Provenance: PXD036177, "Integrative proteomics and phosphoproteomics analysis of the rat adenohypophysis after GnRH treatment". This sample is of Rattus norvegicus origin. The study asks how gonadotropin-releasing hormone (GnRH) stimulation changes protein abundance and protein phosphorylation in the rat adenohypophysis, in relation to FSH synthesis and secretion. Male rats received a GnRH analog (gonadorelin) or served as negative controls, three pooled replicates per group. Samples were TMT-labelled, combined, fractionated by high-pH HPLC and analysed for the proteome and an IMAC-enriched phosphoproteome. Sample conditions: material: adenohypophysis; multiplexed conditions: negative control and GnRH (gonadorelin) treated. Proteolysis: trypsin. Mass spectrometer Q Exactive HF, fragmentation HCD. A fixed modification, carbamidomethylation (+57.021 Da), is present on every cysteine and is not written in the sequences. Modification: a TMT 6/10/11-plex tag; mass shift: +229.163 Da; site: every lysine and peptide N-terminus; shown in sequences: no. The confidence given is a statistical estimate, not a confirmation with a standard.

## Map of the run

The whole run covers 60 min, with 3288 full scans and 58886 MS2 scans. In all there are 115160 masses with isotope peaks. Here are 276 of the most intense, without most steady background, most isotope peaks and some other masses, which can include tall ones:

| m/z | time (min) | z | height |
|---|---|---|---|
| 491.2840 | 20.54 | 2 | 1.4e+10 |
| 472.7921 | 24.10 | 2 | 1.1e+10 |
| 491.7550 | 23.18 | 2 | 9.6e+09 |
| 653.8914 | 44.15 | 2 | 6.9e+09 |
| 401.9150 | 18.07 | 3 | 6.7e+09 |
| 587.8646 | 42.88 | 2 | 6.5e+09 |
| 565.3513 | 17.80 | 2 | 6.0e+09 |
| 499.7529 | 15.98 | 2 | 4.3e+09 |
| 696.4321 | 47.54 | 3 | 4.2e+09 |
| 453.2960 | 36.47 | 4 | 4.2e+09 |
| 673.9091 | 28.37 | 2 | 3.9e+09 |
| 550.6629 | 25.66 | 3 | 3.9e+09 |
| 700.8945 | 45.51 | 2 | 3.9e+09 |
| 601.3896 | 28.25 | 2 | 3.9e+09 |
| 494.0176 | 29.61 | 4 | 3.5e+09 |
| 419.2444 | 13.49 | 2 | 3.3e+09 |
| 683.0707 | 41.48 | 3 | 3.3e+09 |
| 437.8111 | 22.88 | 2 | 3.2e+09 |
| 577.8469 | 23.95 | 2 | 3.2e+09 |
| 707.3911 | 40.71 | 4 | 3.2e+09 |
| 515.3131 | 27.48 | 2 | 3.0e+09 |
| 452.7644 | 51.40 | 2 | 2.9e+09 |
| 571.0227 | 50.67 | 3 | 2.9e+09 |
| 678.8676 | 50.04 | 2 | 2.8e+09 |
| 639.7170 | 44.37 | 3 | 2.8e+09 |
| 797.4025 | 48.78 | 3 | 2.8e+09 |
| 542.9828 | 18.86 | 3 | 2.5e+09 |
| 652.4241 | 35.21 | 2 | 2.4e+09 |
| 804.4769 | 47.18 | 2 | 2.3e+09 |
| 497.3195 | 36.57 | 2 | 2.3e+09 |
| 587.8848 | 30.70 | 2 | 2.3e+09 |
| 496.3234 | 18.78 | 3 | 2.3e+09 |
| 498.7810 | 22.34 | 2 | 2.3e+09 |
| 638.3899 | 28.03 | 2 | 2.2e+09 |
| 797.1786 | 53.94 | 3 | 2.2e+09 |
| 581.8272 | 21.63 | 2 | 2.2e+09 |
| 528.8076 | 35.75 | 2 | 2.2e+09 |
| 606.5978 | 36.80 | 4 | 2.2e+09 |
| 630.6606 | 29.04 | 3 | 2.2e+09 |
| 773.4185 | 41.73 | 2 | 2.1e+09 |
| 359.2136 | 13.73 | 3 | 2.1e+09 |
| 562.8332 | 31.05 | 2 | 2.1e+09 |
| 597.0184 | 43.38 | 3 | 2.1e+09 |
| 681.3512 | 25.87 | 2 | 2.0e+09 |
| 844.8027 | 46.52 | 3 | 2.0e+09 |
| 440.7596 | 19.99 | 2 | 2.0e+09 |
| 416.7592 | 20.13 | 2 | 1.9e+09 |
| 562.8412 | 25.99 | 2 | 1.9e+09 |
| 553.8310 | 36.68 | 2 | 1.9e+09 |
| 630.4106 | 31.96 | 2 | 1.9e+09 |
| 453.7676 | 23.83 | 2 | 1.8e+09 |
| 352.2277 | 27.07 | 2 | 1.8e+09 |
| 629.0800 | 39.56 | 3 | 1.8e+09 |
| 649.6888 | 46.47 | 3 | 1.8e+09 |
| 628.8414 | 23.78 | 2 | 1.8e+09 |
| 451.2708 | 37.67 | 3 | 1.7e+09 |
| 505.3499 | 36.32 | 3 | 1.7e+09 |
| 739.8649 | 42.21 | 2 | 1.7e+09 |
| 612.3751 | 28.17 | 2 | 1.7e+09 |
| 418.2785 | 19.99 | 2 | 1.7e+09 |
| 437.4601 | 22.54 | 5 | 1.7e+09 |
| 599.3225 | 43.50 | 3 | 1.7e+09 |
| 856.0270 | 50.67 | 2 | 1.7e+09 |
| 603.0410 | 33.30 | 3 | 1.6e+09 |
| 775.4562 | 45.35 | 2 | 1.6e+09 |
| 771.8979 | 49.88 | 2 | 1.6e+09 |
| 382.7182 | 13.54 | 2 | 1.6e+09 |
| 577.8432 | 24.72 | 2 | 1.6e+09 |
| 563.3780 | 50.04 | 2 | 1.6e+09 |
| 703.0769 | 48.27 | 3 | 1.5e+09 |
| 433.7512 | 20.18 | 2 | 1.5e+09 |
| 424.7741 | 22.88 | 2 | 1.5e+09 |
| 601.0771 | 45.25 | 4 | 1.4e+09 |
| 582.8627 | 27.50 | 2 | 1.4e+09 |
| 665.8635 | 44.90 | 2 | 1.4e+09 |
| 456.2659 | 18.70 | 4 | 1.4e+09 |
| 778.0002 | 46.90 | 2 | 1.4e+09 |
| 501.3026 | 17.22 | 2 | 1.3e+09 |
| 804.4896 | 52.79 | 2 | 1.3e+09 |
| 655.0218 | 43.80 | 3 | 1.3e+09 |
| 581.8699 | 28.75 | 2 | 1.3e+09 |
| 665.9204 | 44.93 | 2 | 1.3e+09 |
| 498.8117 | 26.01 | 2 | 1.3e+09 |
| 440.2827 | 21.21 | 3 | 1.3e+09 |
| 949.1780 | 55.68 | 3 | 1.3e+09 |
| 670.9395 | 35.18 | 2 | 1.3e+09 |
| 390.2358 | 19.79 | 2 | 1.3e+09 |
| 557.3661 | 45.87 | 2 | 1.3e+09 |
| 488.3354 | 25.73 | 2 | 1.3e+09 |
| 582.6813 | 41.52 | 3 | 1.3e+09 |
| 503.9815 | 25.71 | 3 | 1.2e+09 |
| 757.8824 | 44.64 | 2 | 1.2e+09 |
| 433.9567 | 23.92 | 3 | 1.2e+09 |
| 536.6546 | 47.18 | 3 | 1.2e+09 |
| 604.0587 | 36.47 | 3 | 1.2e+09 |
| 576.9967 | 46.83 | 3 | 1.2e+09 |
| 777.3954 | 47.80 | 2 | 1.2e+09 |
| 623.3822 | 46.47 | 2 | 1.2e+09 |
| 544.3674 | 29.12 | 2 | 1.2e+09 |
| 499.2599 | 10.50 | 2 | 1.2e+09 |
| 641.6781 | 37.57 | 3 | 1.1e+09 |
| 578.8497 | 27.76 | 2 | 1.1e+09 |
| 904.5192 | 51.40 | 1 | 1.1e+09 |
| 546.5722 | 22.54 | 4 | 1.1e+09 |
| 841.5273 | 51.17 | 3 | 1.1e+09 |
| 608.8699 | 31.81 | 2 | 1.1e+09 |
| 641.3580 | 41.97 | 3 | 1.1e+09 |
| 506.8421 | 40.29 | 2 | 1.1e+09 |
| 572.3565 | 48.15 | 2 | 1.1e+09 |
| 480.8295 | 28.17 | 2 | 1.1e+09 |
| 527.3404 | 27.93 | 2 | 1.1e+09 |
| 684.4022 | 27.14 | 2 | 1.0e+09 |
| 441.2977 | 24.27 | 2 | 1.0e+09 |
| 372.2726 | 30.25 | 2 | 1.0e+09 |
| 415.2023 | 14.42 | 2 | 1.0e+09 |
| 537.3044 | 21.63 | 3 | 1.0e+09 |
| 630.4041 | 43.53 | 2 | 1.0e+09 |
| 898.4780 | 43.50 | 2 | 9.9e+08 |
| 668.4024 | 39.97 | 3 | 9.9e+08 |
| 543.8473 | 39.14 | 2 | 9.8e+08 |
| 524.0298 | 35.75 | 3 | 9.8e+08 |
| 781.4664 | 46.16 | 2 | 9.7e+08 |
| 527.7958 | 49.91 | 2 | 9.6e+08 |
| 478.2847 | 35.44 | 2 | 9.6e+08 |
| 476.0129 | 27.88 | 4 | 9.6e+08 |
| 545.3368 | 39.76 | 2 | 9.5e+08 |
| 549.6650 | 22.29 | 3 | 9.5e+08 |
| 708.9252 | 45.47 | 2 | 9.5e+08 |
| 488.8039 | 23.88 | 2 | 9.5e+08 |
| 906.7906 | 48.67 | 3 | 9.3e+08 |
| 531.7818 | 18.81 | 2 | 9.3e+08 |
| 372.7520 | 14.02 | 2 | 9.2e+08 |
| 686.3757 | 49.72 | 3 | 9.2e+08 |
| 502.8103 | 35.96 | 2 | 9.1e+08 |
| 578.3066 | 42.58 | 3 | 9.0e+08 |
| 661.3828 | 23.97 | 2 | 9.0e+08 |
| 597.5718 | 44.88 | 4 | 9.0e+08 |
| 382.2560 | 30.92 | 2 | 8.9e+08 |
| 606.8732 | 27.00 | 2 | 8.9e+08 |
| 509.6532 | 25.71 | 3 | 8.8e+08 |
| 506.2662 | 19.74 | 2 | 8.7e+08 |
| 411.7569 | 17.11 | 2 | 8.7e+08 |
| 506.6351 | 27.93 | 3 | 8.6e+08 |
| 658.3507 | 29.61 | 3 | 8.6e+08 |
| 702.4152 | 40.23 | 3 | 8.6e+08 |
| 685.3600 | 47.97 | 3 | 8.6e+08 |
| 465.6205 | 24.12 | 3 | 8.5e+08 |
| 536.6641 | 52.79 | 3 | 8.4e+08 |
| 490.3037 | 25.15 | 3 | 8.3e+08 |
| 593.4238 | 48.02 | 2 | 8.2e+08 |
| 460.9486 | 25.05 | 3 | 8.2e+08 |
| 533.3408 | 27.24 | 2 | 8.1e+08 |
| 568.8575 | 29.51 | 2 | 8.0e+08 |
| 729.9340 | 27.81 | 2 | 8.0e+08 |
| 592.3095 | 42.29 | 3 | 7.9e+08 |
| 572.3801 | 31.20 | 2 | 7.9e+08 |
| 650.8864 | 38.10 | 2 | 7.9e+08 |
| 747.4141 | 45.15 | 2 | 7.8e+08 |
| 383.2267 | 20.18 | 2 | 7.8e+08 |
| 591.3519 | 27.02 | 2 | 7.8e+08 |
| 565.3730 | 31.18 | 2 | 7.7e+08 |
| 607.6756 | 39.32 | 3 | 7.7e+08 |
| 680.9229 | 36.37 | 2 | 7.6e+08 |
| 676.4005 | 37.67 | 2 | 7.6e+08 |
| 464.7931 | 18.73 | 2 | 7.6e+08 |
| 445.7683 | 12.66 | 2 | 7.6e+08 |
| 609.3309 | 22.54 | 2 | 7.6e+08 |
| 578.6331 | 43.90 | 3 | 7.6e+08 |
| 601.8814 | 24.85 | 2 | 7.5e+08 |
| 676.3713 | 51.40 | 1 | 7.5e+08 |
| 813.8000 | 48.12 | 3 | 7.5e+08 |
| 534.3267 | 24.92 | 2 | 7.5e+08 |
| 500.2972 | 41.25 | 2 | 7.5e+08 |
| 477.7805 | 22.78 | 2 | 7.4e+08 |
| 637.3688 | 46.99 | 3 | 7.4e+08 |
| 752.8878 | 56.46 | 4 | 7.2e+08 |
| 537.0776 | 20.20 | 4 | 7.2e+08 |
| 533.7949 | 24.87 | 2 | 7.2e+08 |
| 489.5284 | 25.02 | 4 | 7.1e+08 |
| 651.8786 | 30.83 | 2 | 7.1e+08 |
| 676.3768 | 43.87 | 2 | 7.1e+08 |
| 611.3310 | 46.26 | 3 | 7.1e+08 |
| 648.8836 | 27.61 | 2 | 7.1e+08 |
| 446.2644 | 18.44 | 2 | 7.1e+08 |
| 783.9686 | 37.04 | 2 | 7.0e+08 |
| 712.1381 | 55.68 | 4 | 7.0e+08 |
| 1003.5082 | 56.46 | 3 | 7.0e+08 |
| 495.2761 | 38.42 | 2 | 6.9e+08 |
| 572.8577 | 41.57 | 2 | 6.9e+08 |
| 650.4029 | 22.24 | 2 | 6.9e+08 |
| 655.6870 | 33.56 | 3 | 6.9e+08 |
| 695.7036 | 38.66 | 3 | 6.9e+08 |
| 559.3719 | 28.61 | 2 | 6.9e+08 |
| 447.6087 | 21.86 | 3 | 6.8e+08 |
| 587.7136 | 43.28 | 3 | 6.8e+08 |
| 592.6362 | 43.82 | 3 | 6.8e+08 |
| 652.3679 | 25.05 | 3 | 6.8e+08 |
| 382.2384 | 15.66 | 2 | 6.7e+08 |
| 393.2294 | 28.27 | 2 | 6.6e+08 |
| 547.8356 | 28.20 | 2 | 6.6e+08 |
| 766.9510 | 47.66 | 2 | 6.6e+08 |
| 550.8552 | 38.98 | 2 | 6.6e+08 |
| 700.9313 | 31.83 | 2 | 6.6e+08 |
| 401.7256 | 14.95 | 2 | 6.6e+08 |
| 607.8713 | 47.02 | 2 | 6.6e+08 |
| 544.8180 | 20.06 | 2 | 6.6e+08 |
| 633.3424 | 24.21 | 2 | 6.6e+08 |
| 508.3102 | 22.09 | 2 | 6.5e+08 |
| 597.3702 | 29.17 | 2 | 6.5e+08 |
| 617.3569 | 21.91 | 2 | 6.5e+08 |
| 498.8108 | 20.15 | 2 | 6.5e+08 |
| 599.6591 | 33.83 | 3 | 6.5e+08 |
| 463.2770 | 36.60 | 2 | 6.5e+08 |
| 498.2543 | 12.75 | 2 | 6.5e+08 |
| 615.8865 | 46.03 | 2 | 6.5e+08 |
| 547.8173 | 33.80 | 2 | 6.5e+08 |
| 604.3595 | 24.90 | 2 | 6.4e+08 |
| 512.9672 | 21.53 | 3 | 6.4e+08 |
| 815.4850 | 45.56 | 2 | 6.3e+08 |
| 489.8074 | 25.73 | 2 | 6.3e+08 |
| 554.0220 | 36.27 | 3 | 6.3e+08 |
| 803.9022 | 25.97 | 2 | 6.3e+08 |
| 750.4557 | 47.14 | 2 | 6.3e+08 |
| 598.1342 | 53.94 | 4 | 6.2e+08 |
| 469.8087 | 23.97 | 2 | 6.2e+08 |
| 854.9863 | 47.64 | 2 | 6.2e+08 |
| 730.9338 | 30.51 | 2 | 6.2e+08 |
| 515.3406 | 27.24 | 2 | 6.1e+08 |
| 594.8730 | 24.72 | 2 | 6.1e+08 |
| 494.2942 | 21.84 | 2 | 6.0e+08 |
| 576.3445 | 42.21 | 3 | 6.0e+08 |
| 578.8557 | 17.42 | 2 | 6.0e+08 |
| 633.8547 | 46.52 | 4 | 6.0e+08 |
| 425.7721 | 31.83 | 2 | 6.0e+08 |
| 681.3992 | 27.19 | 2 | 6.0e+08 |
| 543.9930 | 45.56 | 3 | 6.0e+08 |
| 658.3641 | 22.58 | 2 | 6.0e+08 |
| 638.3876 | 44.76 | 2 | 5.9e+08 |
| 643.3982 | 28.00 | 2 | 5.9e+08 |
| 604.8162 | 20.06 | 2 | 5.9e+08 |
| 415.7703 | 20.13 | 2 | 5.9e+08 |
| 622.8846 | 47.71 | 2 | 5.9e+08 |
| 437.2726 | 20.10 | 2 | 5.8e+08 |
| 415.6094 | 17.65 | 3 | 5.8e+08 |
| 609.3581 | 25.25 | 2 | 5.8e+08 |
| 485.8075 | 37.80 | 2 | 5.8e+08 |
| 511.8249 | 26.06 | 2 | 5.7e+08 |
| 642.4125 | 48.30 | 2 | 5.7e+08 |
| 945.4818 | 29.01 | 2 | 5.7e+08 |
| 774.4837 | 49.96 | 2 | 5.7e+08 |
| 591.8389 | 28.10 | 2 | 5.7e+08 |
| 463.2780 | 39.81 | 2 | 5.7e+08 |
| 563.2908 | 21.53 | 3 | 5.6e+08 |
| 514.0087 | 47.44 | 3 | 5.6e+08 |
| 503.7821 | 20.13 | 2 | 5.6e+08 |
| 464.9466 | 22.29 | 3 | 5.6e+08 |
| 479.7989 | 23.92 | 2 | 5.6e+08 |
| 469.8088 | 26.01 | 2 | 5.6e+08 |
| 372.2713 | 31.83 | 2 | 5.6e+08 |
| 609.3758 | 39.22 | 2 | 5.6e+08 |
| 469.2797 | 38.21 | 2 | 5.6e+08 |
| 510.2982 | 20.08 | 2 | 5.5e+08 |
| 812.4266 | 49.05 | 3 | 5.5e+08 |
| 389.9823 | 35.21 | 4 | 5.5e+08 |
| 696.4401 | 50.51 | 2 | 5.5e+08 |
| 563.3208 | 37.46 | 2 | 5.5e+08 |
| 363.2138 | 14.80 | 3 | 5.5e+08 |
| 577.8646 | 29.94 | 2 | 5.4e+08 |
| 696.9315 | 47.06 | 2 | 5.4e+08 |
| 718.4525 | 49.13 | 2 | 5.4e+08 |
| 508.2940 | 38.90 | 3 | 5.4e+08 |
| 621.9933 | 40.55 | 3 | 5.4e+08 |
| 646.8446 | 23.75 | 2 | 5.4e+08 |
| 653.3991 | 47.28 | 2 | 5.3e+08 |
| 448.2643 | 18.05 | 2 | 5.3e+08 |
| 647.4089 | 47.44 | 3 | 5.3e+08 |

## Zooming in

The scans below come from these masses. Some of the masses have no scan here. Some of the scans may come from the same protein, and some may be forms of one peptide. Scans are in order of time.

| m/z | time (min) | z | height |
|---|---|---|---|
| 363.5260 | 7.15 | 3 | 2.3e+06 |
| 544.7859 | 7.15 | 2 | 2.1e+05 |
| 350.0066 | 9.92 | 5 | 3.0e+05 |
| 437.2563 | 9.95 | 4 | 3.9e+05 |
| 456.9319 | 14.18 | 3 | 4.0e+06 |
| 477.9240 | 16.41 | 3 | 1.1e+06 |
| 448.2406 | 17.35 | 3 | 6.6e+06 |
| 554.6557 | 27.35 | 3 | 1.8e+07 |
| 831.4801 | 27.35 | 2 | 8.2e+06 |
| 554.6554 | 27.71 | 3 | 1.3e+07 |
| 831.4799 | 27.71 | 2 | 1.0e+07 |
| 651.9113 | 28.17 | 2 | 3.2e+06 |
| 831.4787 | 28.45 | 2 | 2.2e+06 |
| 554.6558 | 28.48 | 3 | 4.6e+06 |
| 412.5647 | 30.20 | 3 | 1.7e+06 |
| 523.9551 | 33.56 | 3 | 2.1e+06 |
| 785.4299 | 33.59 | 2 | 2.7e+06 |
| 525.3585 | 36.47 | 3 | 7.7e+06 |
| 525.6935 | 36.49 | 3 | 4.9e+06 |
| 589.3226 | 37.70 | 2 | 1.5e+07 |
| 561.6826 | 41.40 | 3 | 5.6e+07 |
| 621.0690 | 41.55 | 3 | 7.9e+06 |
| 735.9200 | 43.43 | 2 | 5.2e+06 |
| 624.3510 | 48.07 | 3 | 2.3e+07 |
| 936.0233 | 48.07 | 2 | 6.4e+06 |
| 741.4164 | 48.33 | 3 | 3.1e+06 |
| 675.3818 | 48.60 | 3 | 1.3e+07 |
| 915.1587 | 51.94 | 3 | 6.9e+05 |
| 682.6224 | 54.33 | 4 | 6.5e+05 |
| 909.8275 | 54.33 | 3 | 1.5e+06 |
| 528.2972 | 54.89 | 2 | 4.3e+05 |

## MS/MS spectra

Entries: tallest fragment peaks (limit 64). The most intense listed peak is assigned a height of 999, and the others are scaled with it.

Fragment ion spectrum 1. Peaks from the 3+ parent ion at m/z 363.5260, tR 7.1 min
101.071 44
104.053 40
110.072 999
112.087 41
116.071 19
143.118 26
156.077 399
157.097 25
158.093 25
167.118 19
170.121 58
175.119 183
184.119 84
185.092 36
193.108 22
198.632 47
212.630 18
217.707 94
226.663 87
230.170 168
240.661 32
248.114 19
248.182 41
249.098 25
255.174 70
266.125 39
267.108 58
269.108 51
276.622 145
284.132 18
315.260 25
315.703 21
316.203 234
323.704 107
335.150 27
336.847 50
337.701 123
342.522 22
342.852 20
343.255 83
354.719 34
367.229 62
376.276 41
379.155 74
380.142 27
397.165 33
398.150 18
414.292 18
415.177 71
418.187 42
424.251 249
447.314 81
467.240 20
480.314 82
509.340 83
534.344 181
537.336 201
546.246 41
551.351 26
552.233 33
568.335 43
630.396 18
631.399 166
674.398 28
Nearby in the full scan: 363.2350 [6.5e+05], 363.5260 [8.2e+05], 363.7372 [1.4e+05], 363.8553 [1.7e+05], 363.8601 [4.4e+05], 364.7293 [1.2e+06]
Candidate: HGIHMQH (almost certain, 98%)
Source protein: Low molecular weight phosphotyrosine protein phosphatase (Acp1, P41498)
Matched peaks:
Q immonium 101.07
M immonium 104.05
H immonium 110.07
y1 156.08
b1(2+) 184.12
b2(2+) 212.63
intact tag 230.17
y2-18 266.13
y2-17 267.11
HM internal 269.11
y4(2+) 276.62
b4(2+) 337.70
b1 367.23
y3-18 397.17
y3-17 398.15
y3 415.18
b2 424.25
a3 509.34
b3 537.34
y4 552.23
b4 674.40

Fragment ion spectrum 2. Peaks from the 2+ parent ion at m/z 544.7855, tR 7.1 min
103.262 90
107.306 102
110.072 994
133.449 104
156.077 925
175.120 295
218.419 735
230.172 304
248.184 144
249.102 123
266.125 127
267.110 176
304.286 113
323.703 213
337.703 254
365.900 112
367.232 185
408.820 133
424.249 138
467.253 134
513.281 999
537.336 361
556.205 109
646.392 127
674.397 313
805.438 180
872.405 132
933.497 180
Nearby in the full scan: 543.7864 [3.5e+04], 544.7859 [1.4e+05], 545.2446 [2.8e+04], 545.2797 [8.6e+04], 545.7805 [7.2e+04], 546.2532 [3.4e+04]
Same neutral mass as scan 1, in a different charge state and at about the same time. Recurring here: that scan's b1, b2, b3, b4, b4(2+) and y1.
Candidate: HGIHMQH (almost certain, 99%)
Source protein: Low molecular weight phosphotyrosine protein phosphatase (Acp1, P41498)
Matched peaks:
H immonium 110.07
y1 156.08
intact tag 230.17
y2-18 266.13
y2-17 267.11
b4(2+) 337.70
b1 367.23
b2 424.25
b6(2+) 467.25
b3 537.34
b4 674.40
b5 805.44
b6 933.50

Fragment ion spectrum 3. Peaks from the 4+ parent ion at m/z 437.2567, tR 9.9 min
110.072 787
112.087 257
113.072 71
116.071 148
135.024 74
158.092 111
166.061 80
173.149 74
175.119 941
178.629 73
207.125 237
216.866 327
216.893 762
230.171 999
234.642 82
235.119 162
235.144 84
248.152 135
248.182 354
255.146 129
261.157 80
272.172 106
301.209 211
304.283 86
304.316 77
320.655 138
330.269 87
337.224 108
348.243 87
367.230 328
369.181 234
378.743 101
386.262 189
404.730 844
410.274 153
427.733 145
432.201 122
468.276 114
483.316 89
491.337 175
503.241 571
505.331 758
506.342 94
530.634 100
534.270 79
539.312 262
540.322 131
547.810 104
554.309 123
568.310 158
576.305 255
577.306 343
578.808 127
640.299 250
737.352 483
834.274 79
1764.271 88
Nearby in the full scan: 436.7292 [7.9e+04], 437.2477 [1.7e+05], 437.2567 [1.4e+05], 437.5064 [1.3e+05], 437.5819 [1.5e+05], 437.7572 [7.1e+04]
Candidate: HTALKPHACPR (almost certain, 99%)
Source protein: Flt3-interacting zinc finger protein 1 (Fiz1, A6KNR1)
Matched peaks:
H immonium 110.07
R-17 immonium 112.09
y1-17 158.09
y1 175.12
PH-28 internal 207.13
intact tag 230.17
b2(2+) 234.64
PH internal 235.12
y2-17 255.15
b3-18(2+) 261.16
y2 272.17
y5(2+) 320.66
b5(3+) 337.22
b1 367.23
y6(2+) 369.18
y3 432.20
b2 468.28
y4 503.24
b5(2+) 505.33
b3 539.31
y7(2+) 547.81
y5 640.30
y6 737.35

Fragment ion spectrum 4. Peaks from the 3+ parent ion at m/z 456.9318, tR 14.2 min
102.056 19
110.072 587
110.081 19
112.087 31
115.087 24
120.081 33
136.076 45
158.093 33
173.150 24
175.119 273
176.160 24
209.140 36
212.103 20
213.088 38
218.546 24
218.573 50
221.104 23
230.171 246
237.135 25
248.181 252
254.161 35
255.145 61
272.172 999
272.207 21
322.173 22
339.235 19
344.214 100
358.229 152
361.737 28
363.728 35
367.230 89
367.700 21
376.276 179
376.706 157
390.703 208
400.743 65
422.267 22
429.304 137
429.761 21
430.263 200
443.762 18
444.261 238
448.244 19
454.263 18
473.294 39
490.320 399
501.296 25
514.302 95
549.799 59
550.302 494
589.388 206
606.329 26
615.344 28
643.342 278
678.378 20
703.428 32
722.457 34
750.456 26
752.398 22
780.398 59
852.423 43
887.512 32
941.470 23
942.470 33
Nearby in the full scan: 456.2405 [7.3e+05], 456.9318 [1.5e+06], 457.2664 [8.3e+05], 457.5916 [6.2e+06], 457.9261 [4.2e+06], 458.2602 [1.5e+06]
Candidate: HFEHVNK (almost certain, 99%)
Source protein: Phosphodiesterase (Pde8a, Q76KC6)
Matched peaks:
E immonium 102.06
H immonium 110.07
F immonium 120.08
intact tag 230.17
b3(2+) 322.17
a1 339.24
y4(2+) 363.73
b1 367.23
y1 376.28
b4(2+) 390.70
y2-17 473.29
y2 490.32
b2 514.30
y3 589.39
a3 615.34
b3 643.34
b4 780.40

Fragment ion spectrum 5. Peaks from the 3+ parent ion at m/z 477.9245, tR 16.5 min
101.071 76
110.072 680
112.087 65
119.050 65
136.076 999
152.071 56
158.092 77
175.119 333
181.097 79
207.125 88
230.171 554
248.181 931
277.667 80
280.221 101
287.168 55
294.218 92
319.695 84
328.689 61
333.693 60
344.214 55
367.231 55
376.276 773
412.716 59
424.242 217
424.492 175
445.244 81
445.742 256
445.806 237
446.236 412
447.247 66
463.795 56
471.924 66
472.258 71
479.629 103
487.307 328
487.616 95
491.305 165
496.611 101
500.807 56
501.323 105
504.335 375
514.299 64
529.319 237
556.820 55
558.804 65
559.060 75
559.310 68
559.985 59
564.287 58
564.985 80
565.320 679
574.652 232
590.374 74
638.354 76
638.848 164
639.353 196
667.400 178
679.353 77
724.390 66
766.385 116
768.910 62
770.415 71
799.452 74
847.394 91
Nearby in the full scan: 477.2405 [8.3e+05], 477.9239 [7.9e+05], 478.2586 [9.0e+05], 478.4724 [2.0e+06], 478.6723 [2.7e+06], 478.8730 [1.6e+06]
Candidate: ELGHSTQQFR (more likely than not, 65%)
Source protein: Breast cancer anti-estrogen resistance protein 1 (Bcar1, Q63767), if the peptide is right
Matched peaks:
Q immonium 101.07
H immonium 110.07
R-17 immonium 112.09
y1-17 158.09
y1 175.12
intact tag 230.17
b4(2+) 333.69
parent-18(3+) 471.92
parent-18(3+) 13C 472.26
a3 501.32
b3 529.32
y5 679.35
y6 766.39

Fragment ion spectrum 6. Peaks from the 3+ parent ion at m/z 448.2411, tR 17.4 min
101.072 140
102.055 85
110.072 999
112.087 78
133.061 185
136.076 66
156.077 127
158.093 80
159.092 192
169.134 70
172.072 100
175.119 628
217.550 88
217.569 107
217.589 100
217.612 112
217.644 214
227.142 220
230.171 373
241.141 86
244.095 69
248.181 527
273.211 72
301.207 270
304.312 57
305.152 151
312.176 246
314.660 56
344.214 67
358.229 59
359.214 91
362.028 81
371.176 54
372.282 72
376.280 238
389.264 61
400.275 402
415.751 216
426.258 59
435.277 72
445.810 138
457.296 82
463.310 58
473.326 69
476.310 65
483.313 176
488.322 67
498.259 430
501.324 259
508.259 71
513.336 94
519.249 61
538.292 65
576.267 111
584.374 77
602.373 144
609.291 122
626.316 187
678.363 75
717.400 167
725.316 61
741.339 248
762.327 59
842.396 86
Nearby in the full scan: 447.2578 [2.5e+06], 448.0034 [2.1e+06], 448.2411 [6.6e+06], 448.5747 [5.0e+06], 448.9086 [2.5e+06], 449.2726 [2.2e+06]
Candidate: AVTTN[Deamidated]QWHR (almost certain, 99%)
Source protein: SEC23-interacting protein (Sec23ip, A6IA18)
Matched peaks:
Q immonium 101.07
H immonium 110.07
R-17 immonium 112.09
y1-17 158.09
W immonium 159.09
y1 175.12
intact tag 230.17
N[Deamidated]Q internal 244.10
a1 273.21
b1 301.21
y4-17(2+) 305.15
y2 312.18
y5(2+) 371.18
a2 372.28
b2 400.28
a3 473.33
b3-18 483.31
y3 498.26
b3 501.32
b4 602.37
y4-17 609.29
y4 626.32
b5 717.40
y5 741.34
y6 842.40

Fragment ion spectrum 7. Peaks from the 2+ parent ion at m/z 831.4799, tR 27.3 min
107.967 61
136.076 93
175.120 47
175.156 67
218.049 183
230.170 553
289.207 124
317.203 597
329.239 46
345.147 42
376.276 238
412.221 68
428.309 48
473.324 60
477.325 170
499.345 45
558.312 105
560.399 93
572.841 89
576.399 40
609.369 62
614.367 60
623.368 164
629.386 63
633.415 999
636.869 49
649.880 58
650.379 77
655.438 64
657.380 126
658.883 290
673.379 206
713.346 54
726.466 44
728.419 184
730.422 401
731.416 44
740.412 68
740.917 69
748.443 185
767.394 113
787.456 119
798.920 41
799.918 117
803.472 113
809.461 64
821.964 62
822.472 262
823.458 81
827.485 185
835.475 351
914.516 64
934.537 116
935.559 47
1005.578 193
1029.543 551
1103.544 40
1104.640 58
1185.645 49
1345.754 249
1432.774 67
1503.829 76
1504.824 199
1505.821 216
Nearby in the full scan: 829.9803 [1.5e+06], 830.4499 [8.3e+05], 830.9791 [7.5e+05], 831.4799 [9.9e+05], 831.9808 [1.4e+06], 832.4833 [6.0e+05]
Candidate: SPGSVAVSN[Deamidated]GVTK (almost certain, 99%)
Source protein: SEC23-interacting protein (Sec23ip, A6IA18)
Matched peaks:
intact tag 230.17
a1 289.21
b1 317.20
y1 376.28
PGSVA internal 412.22
y2 477.33
b4 558.31
y3 576.40
a5 629.39
y4 633.42
b5 657.38
y12(2+) 673.38
b6 728.42
y5-18 730.42
y5-17 731.42
y5 748.44
parent-18(2+) 822.47
b7 827.49
y6 835.48
b8 914.52
y7 934.54
y8 1005.58
b9 1029.54
y9 1104.64
b11 1185.65
y12 1345.75

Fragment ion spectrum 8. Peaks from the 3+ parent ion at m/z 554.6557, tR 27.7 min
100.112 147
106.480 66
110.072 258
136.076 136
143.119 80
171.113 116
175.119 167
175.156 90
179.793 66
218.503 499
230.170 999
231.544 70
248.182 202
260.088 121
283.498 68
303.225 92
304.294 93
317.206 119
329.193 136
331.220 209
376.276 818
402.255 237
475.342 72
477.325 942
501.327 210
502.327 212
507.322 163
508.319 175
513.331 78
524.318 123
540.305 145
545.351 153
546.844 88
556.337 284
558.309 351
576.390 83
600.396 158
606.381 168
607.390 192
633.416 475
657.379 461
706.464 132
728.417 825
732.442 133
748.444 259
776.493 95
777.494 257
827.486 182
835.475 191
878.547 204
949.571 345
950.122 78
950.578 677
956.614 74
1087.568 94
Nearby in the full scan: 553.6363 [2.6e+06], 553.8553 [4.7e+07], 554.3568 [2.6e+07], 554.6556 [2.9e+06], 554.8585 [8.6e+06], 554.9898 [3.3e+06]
The same neutral mass as scan 7, at another charge and at about the same time. Recurring here: scan 7's b6, b7, y1, y2, y3, y4, y5 and y6.
Candidate: SPGSVAVSN[Deamidated]GVTK (highly likely, 90%)
Source protein: SEC23-interacting protein (Sec23ip, A6IA18)
Matched peaks:
intact tag 230.17
SN[Deamidated]G internal 260.09
b1 317.21
y1 376.28
y2 477.33
b4-18 540.31
b4 558.31
y3 576.39
y4 633.42
b5 657.38
b6 728.42
y5 748.44
b7 827.49
y6 835.48

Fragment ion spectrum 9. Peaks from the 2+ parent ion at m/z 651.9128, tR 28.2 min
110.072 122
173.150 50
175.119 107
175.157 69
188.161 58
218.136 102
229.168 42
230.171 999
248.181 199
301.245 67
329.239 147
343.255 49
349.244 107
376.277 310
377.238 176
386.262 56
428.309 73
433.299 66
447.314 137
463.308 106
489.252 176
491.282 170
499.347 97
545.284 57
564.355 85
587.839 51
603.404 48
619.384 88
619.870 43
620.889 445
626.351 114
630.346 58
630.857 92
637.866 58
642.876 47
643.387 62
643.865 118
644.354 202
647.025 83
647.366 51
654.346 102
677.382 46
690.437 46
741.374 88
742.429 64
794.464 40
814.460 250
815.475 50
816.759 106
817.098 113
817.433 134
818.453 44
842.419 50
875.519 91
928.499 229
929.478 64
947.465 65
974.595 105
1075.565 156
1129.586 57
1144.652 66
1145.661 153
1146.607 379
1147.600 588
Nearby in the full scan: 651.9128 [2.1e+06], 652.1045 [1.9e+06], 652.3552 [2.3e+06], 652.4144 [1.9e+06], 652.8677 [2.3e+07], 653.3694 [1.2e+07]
Candidate: VVGQSGLGK (more likely than not, 80%)
Source protein: Septin-9 (Septin9, Q9QZR6) (or a close relative), if the peptide is right
Matched peaks:
intact tag 230.17
a1 301.25
b1 329.24
y1 376.28
b2 428.31
y2 433.30
y4 603.40
y5 690.44
y7 875.52
y8 974.60

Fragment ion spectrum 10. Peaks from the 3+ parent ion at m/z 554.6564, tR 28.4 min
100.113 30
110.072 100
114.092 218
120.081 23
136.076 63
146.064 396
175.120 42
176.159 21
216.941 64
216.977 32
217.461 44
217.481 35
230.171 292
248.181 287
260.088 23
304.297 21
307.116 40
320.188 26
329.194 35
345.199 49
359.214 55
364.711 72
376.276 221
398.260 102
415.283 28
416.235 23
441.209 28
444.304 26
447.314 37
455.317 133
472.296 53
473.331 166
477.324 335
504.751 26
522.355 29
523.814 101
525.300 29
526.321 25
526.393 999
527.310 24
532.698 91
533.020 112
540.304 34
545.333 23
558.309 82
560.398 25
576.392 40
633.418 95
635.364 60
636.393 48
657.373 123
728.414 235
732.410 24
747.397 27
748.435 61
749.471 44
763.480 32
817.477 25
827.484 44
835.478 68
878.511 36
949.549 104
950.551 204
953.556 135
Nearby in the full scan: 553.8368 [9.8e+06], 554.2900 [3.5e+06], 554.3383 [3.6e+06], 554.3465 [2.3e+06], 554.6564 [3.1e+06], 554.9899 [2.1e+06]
Same precursor as scan 8. The peaks in common include that scan's b6, b7, y1, y2, y3, y4, y5 and y6.
Candidate: SPGSVAVSN[Deamidated]GVTK (almost certain, 99%)
Source protein: SEC23-interacting protein (Sec23ip, A6IA18)
Matched peaks:
intact tag 230.17
SN[Deamidated]G internal 260.09
y1 376.28
y2 477.32
b4-18 540.30
b4 558.31
y3 576.39
y4 633.42
b5 657.37
b6 728.41
y5 748.44
b7 827.48
y6 835.48

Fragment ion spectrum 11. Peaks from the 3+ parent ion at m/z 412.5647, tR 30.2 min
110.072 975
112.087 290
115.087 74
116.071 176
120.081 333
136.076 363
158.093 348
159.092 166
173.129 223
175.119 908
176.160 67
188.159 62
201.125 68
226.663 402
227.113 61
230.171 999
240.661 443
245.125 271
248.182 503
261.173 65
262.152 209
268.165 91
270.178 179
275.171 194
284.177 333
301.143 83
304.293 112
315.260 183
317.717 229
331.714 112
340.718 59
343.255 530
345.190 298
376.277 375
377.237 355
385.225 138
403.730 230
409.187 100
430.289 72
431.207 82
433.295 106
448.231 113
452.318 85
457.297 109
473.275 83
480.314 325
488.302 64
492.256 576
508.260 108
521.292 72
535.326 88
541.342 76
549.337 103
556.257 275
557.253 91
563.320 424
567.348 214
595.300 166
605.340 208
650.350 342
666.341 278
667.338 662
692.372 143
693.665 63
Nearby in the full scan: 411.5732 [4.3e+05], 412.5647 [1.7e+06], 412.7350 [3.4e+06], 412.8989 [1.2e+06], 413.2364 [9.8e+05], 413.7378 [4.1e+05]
Candidate: LHSLFM[Oxidation]SR (almost certain, 99%)
Source protein: SEC23-interacting protein (Sec23ip, A6IA18)
Matched peaks:
H immonium 110.07
R-17 immonium 112.09
F immonium 120.08
y1-17 158.09
y1 175.12
intact tag 230.17
b2(2+) 240.66
y2-17 245.13
y2 262.15
b3-18(2+) 275.17
b3(2+) 284.18
a1 315.26
b4-18(2+) 331.71
b4(2+) 340.72
b1 343.26
y3-64 345.19
y3 409.19
a2 452.32
b2 480.31
y4-64 492.26
b3-18 549.34
y4 556.26
b3 567.35
y5-64 605.34
y6-64 692.37

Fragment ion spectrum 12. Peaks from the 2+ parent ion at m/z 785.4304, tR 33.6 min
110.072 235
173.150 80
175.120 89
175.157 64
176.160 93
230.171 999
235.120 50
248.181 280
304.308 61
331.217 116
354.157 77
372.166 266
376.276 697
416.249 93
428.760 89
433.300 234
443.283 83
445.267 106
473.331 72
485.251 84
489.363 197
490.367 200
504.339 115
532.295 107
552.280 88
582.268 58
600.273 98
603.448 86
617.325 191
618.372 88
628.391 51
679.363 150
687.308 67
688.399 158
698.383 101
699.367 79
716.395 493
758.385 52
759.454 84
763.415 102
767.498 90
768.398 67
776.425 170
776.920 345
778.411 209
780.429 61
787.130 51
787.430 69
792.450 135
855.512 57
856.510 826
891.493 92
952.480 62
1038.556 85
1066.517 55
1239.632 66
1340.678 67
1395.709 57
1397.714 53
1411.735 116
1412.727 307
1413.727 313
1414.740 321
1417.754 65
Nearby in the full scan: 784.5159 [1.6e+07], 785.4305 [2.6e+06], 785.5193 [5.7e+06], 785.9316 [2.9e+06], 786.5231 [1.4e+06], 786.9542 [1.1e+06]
Candidate: TNSFLCNAGK (almost certain, 99%)
Source protein: Phosphodiesterase (Pde8a, Q76KC6)
Matched peaks:
intact tag 230.17
b1 331.22
y1 376.28
y2 433.30
b2 445.27
y3 504.34
b3 532.30
y4 618.37
b4 679.36
parent-18(2+) 776.43
parent-17(2+) 776.92
y5 778.41
b5 792.45
y6 891.49
b6 952.48
y7 1038.56
b7 1066.52
y9 1239.63

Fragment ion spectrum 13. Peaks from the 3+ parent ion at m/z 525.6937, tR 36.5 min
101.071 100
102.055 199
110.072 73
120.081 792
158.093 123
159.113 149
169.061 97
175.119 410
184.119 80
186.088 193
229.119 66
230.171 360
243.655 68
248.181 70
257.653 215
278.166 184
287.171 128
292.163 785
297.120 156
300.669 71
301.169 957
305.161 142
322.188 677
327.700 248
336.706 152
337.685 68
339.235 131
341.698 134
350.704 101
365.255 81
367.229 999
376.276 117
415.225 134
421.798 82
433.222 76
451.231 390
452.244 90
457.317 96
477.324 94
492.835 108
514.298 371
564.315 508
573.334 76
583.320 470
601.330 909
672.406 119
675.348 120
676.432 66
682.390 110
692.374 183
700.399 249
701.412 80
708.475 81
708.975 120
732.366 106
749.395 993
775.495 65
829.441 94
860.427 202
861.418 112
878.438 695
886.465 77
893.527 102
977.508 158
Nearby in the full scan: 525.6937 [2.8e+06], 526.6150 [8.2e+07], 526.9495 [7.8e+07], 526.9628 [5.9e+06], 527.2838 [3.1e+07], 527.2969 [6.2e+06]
Candidate: KAALAALTK via the M+1 peak (about even, 60%)
Source protein: SEC23-interacting protein (Sec23ip, A6IA18), if the peptide is right
Matched peaks:
intact tag 230.17
b3(2+) 365.26
y1 376.28
b4(2+) 421.80
b5(2+) 457.32
y2 477.32
b6(2+) 492.84

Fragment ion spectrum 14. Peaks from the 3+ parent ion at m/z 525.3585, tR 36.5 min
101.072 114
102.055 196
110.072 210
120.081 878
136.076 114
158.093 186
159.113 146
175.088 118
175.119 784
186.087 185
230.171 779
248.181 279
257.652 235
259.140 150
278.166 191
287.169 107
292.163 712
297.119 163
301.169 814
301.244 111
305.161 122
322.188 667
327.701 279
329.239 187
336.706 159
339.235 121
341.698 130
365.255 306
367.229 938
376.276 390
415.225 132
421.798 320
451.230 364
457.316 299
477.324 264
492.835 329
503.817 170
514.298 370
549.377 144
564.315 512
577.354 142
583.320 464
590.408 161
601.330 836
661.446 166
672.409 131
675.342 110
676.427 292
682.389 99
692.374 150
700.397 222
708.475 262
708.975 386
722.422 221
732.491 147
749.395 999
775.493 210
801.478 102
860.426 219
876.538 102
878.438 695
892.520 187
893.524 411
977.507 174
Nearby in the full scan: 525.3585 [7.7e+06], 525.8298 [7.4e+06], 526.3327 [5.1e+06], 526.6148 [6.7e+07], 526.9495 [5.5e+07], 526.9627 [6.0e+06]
Candidate: KAALAALTK (highly likely, 90%)
Source protein: SEC23-interacting protein (Sec23ip, A6IA18)
Matched peaks:
intact tag 230.17
b3(2+) 365.26
y1 376.28
b4(2+) 421.80
b5(2+) 457.32
y2 477.32
b6(2+) 492.84
b7(2+) 549.38
y3 590.41
y4 661.45

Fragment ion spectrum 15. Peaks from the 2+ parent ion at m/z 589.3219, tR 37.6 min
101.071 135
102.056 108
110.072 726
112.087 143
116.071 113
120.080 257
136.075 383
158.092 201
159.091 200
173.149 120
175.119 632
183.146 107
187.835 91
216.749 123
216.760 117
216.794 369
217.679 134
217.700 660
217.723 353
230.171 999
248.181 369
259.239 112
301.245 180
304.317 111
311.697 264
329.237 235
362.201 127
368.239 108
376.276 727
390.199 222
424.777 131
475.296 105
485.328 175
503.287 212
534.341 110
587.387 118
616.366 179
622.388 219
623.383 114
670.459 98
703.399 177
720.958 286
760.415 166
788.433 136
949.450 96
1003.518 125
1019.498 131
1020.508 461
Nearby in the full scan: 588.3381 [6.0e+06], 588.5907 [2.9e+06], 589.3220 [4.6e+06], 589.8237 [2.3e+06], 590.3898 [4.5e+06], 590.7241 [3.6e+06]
Candidate: CIISGWGR (almost certain, 98%)
Source protein: Complement factor I (Cfi, Q9WUW3)
Matched peaks:
R-17 immonium 112.09
y1-17 158.09
W immonium 159.09
y1 175.12
intact tag 230.17
a1 362.20
b1 390.20
a2 475.30
b2 503.29
b3 616.37
b4 703.40
b5 760.42
y7 788.43
b7 1003.52

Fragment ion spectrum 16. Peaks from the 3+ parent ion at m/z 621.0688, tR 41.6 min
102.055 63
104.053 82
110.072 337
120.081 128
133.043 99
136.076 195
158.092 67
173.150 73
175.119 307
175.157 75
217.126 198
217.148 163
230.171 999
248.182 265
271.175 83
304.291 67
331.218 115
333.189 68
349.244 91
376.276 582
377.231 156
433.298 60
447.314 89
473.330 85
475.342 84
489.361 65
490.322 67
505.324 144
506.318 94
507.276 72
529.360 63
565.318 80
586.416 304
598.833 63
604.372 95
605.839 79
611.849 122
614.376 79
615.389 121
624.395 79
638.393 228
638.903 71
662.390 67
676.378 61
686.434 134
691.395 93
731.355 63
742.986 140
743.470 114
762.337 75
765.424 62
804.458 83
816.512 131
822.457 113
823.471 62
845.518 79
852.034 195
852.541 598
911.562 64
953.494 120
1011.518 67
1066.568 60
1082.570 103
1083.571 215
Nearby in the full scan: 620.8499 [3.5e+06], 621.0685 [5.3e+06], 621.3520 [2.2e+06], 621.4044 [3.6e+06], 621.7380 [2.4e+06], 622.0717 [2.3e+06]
Candidate: FINSINKPLK (almost certain, 99%)
Source protein: Phosphodiesterase (Pde8a, Q76KC6)
Matched peaks:
F immonium 120.08
intact tag 230.17
a1 349.24
y1 376.28
y2 489.36
b2 490.32
y5(2+) 529.36
y3 586.42
b3 604.37
parent-17(3+) 615.39
b7(2+) 638.39
y8(2+) 686.43
b4 691.40
y9(2+) 742.99
b9(2+) 743.47

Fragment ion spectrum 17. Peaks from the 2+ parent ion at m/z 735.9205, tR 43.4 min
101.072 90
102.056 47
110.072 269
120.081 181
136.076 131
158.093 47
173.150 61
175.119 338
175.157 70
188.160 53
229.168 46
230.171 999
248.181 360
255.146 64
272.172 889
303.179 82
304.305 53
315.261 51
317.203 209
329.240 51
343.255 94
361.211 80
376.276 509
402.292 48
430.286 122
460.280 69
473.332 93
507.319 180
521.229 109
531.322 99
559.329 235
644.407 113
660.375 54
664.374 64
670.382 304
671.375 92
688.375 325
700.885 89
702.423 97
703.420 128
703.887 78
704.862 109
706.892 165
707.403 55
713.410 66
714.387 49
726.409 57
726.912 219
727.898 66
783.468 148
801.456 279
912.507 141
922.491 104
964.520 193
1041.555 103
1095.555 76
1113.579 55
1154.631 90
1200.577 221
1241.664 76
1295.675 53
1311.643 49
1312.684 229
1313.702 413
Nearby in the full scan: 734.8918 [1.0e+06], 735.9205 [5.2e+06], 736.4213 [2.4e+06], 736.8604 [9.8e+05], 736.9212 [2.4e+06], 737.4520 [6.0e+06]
Candidate: SLEEIYMK (almost certain, 99%)
Source protein: Protein IMPACT (Impact, Q5GFD9)
Matched peaks:
E immonium 102.06
Y immonium 136.08
intact tag 230.17
b1 317.20
y1 376.28
a2 402.29
b2 430.29
y2 507.32
b3 559.33
a4 660.38
y3 670.38
b4 688.38
parent-18(2+) 726.91
y4 783.47
b5 801.46
y5 912.51
b6 964.52
y6 1041.56
b7 1095.56
y7 1154.63

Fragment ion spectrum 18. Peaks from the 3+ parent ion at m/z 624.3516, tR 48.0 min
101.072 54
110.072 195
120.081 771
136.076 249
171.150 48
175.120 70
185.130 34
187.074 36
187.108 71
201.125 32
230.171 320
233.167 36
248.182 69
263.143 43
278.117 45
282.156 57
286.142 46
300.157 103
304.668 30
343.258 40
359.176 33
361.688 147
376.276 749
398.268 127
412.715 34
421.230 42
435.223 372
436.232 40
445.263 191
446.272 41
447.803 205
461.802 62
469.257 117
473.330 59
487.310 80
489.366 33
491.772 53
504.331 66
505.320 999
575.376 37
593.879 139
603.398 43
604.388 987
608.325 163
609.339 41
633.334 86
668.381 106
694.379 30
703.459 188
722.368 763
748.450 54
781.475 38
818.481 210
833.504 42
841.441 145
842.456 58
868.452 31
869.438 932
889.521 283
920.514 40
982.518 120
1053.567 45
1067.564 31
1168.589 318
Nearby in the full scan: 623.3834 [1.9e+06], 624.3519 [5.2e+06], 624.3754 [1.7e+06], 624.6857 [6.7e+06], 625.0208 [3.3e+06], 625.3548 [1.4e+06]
Candidate: SQYNFIADVVEK (almost certain, 99%)
Source protein: Serine protease HTRA2, mitochondrial (Htra2, F7FLZ6)
Matched peaks:
Q immonium 101.07
F immonium 120.08
Y immonium 136.08
IA internal 185.13
AD internal 187.07
intact tag 230.17
YN internal 278.12
ADV internal 286.14
IAD internal 300.16
y1 376.28
b2 445.26
y2-18 487.31
y2 505.32
y3 604.39
b3 608.33
a4 694.38
y4 703.46
b4 722.37
y5 818.48
a5 841.44
b5 869.44
y6 889.52
b6 982.52
b7 1053.57
b8 1168.59

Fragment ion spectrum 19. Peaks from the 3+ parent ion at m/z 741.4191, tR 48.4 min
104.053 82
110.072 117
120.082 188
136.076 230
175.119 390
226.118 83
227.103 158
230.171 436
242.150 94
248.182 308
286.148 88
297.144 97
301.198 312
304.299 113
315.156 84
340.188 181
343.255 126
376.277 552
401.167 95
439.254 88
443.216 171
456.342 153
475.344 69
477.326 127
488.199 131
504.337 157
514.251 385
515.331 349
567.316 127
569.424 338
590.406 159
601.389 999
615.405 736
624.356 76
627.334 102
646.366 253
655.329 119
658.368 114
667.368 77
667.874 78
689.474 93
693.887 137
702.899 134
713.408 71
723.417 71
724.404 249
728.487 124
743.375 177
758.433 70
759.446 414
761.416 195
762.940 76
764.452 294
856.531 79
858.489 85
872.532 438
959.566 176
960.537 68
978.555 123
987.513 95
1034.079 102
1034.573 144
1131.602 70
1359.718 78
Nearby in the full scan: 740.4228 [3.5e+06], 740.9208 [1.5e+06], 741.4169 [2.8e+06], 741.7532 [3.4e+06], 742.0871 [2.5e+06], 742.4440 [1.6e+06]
Candidate: ITSDLLSN[Deamidated]GIDVYPQK (highly likely, 95%)
Source protein: Septin-9 (Septin9, Q9QZR6)
Matched peaks:
Y immonium 136.08
intact tag 230.17
y3(2+) 301.20
b1 343.26
y1 376.28
N[Deamidated]GID internal 401.17
y2 504.34
y3 601.39
y15(3+) 627.33
b4 646.37
b5 759.45
y4 764.45
b6 872.53
b7 959.57
y6-18 960.54
y6 978.56
b9 1131.60
b11 1359.72

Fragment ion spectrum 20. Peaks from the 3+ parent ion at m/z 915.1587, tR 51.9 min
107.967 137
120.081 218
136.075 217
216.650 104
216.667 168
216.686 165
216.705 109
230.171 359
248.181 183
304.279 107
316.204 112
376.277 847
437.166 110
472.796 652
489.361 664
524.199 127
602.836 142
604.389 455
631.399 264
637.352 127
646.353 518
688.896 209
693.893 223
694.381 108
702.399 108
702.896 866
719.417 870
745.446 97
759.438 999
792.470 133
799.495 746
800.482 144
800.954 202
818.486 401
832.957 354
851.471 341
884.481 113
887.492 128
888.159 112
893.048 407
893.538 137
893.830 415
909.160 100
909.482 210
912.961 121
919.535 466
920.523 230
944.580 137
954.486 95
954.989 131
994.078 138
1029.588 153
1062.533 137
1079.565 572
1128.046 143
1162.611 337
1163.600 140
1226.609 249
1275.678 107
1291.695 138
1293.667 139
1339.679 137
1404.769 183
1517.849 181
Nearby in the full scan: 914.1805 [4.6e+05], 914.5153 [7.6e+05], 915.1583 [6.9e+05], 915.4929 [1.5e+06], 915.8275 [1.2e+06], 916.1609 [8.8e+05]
Candidate: EKIDMESLLM[Oxidation]CTVDDLK (almost certain, 99%)
Source protein: SEC23-interacting protein (Sec23ip, A6IA18)
Matched peaks:
intact tag 230.17
y1 376.28
b4(2+) 472.80
y2 489.36
b6(2+) 602.84
y3 604.39
b7-18(2+) 637.35
b7(2+) 646.35
b8-18(2+) 693.89
b8-17(2+) 694.38
b8(2+) 702.90
y4 719.42
b9(2+) 759.44
y5-18 800.48
y5 818.49
b10(2+) 832.96
parent-64(3+) 893.83
parent-18(3+) 909.16
parent-17(3+) 909.48
b11(2+) 912.96
y6 919.54
b4 944.58
b12-18(2+) 954.49
b12-17(2+) 954.99
y7-17 1062.53
y7 1079.57
b15(2+) 1128.05
y8 1226.61
y9-64 1275.68
b7 1291.70
y9 1339.68
b8 1404.77

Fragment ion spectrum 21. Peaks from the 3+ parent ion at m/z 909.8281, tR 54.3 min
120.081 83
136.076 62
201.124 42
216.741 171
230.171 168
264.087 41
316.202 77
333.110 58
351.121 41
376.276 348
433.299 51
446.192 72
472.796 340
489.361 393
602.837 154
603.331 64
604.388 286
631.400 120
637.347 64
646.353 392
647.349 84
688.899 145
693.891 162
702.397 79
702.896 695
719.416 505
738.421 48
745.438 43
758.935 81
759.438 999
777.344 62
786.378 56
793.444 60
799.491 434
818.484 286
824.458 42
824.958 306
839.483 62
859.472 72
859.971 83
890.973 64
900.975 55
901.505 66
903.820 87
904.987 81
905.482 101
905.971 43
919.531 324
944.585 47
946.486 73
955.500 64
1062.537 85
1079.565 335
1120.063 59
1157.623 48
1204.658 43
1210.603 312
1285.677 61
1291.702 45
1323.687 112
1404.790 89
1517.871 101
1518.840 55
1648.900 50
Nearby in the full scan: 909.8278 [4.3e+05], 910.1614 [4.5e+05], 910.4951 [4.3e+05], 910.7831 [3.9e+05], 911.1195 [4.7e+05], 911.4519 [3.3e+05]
Relative to scan 20, the neutral mass is about 15.99 Da lighter. Shared peaks include that scan's b9(2+), y1, y2, y3, y4, y5, y6 and y7. Shifted by that mass, divided by the ion's charge: scan 20's b10(2+) to 824.96, b15(2+) to 1120.06, y8 to 1210.60, y9 to 1323.69.
Candidate: EKIDMESLLMCTVDDLK (almost certain, 99%)
Source protein: SEC23-interacting protein (Sec23ip, A6IA18)
Matched peaks:
SL internal 201.12
intact tag 230.17
y1 376.28
b4(2+) 472.80
y2 489.36
b6(2+) 602.84
y3 604.39
b7-18(2+) 637.35
b7(2+) 646.35
b8-18(2+) 693.89
b8(2+) 702.90
y4 719.42
b9(2+) 759.44
y5 818.48
b10(2+) 824.96
parent-18(3+) 903.82
y6 919.53
b4 944.59
b12-18(2+) 946.49
b12(2+) 955.50
b14(2+) 1062.54
y7 1079.57
b15(2+) 1120.06
b6 1204.66
y8 1210.60
b7 1291.70
y9 1323.69
b8 1404.79
b9 1517.87
b10 1648.90

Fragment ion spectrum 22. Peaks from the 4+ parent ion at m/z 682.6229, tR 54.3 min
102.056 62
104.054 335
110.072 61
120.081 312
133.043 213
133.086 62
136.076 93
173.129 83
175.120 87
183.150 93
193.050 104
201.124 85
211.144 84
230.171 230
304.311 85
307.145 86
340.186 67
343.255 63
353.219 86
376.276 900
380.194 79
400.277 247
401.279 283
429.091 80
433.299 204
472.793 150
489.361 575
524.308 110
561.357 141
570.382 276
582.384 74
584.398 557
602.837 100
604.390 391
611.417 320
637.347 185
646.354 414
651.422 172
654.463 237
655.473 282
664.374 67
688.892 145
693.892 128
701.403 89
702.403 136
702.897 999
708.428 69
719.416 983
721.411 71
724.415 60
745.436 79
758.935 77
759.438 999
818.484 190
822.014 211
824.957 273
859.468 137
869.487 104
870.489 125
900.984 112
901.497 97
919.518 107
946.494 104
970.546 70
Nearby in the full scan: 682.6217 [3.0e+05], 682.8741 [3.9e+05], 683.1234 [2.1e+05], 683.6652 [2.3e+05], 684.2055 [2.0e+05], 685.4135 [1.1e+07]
The same neutral mass as scan 21, at another charge and at about the same time. Shared peaks include that scan's b8(2+), b9(2+), b10(2+), y1, y2, y3, y4 and y5.
Candidate: EKIDMESLLMCTVDDLK (almost certain, 99%)
Source protein: SEC23-interacting protein (Sec23ip, A6IA18)
Matched peaks:
E immonium 102.06
M immonium 104.05
C(cam) immonium 133.04
SL-28 internal 173.13
SL internal 201.12
intact tag 230.17
y1 376.28
b4(2+) 472.79
y2 489.36
b6(2+) 602.84
y3 604.39
b7-18(2+) 637.35
b7(2+) 646.35
b8-18(2+) 693.89
y4-18 701.40
b8(2+) 702.90
y4 719.42
b9(2+) 759.44
y5 818.48
b10(2+) 824.96
b12-18(2+) 946.49

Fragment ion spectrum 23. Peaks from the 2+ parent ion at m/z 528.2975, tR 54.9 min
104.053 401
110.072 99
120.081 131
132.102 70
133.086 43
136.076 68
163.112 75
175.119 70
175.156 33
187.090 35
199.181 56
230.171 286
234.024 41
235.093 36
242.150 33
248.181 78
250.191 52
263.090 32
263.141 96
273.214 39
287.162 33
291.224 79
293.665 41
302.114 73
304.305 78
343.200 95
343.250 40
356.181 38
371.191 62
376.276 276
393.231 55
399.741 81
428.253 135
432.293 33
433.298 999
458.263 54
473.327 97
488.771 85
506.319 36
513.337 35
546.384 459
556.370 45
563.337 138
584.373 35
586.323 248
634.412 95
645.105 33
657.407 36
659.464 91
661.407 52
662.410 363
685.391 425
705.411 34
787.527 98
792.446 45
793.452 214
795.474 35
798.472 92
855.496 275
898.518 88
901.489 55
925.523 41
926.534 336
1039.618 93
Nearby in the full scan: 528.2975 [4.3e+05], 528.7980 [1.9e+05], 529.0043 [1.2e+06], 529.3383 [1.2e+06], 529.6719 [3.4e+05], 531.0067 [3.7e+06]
Candidate: YIGVMML (almost certain, 98%)
Source protein: Serine protease HTRA2, mitochondrial (Htra2, F7FLZ6)
Matched peaks:
M immonium 104.05
y1 132.10
Y immonium 136.08
intact tag 230.17
y2 263.14
b1 393.23
b2 506.32
b3 563.34
a4 634.41
b4 662.41
b5 793.45

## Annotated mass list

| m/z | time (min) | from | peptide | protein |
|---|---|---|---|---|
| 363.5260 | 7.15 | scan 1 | HGIHMQH | Acp1 |
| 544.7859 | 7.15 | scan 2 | HGIHMQH | Acp1 |
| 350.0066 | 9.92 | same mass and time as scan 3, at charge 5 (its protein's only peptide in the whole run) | HTALKPHACPR | Fiz1 (rests on one peptide) |
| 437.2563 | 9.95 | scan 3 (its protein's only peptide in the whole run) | HTALKPHACPR | Fiz1 (rests on one peptide) |
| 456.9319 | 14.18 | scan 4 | HFEHVNK | Pde8a |
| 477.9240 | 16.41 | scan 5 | ELGHSTQQFR (uncertain) | Bcar1, if the peptide is right |
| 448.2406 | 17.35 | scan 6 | AVTTN[Deamidated]QWHR | Sec23ip |
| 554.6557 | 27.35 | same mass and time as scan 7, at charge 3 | SPGSVAVSN[Deamidated]GVTK | Sec23ip |
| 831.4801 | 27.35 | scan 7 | SPGSVAVSN[Deamidated]GVTK | Sec23ip |
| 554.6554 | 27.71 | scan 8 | SPGSVAVSN[Deamidated]GVTK | Sec23ip |
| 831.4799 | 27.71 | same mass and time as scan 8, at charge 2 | SPGSVAVSN[Deamidated]GVTK | Sec23ip |
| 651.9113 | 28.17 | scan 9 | VVGQSGLGK (uncertain) | Septin9 (or a close relative), if the peptide is right |
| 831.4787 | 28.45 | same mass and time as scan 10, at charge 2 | SPGSVAVSN[Deamidated]GVTK | Sec23ip |
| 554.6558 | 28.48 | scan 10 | SPGSVAVSN[Deamidated]GVTK | Sec23ip |
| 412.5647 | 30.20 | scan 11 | LHSLFM[Oxidation]SR | Sec23ip |
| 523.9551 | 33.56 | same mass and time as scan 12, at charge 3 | TNSFLCNAGK | Pde8a |
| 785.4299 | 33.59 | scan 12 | TNSFLCNAGK | Pde8a |
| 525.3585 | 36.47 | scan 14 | KAALAALTK | Sec23ip |
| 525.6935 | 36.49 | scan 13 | KAALAALTK via the M+1 peak (uncertain) | Sec23ip, if the peptide is right |
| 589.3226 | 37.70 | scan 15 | CIISGWGR | Cfi |
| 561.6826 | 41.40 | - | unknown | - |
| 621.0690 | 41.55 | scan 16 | FINSINKPLK | Pde8a |
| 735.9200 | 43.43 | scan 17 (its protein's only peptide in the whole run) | SLEEIYMK | Impact (rests on one peptide) |
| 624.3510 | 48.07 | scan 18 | SQYNFIADVVEK | Htra2 |
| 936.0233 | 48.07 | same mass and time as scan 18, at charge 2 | SQYNFIADVVEK | Htra2 |
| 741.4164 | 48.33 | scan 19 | ITSDLLSN[Deamidated]GIDVYPQK | Septin9 |
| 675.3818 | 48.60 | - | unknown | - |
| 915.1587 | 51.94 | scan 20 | EKIDMESLLM[Oxidation]CTVDDLK | Sec23ip |
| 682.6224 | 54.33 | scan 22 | EKIDMESLLMCTVDDLK | Sec23ip |
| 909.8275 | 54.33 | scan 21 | EKIDMESLLMCTVDDLK | Sec23ip |
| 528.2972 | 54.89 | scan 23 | YIGVMML | Htra2 |

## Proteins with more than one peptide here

- Scans 4, 12 and 16: 3 peptides of Phosphodiesterase (Pde8a, Q76KC6). These scans cover residues 597-606 and 666-682 of its 823 residues.
- Scans 6, 7, 8, 10, 11, 14, 20, 21 and 22: 5 peptides of SEC23-interacting protein (Sec23ip, A6IA18). These scans cover residues 370-378, 559-566, 601-613, 665-681 and 714-722 of its 1005 residues. Scan 13 may belong here too.
- Scans 18 and 23: 2 peptides of Serine protease HTRA2, mitochondrial (Htra2, F7FLZ6). These scans cover residues 145-156 and 361-367 of its 458 residues.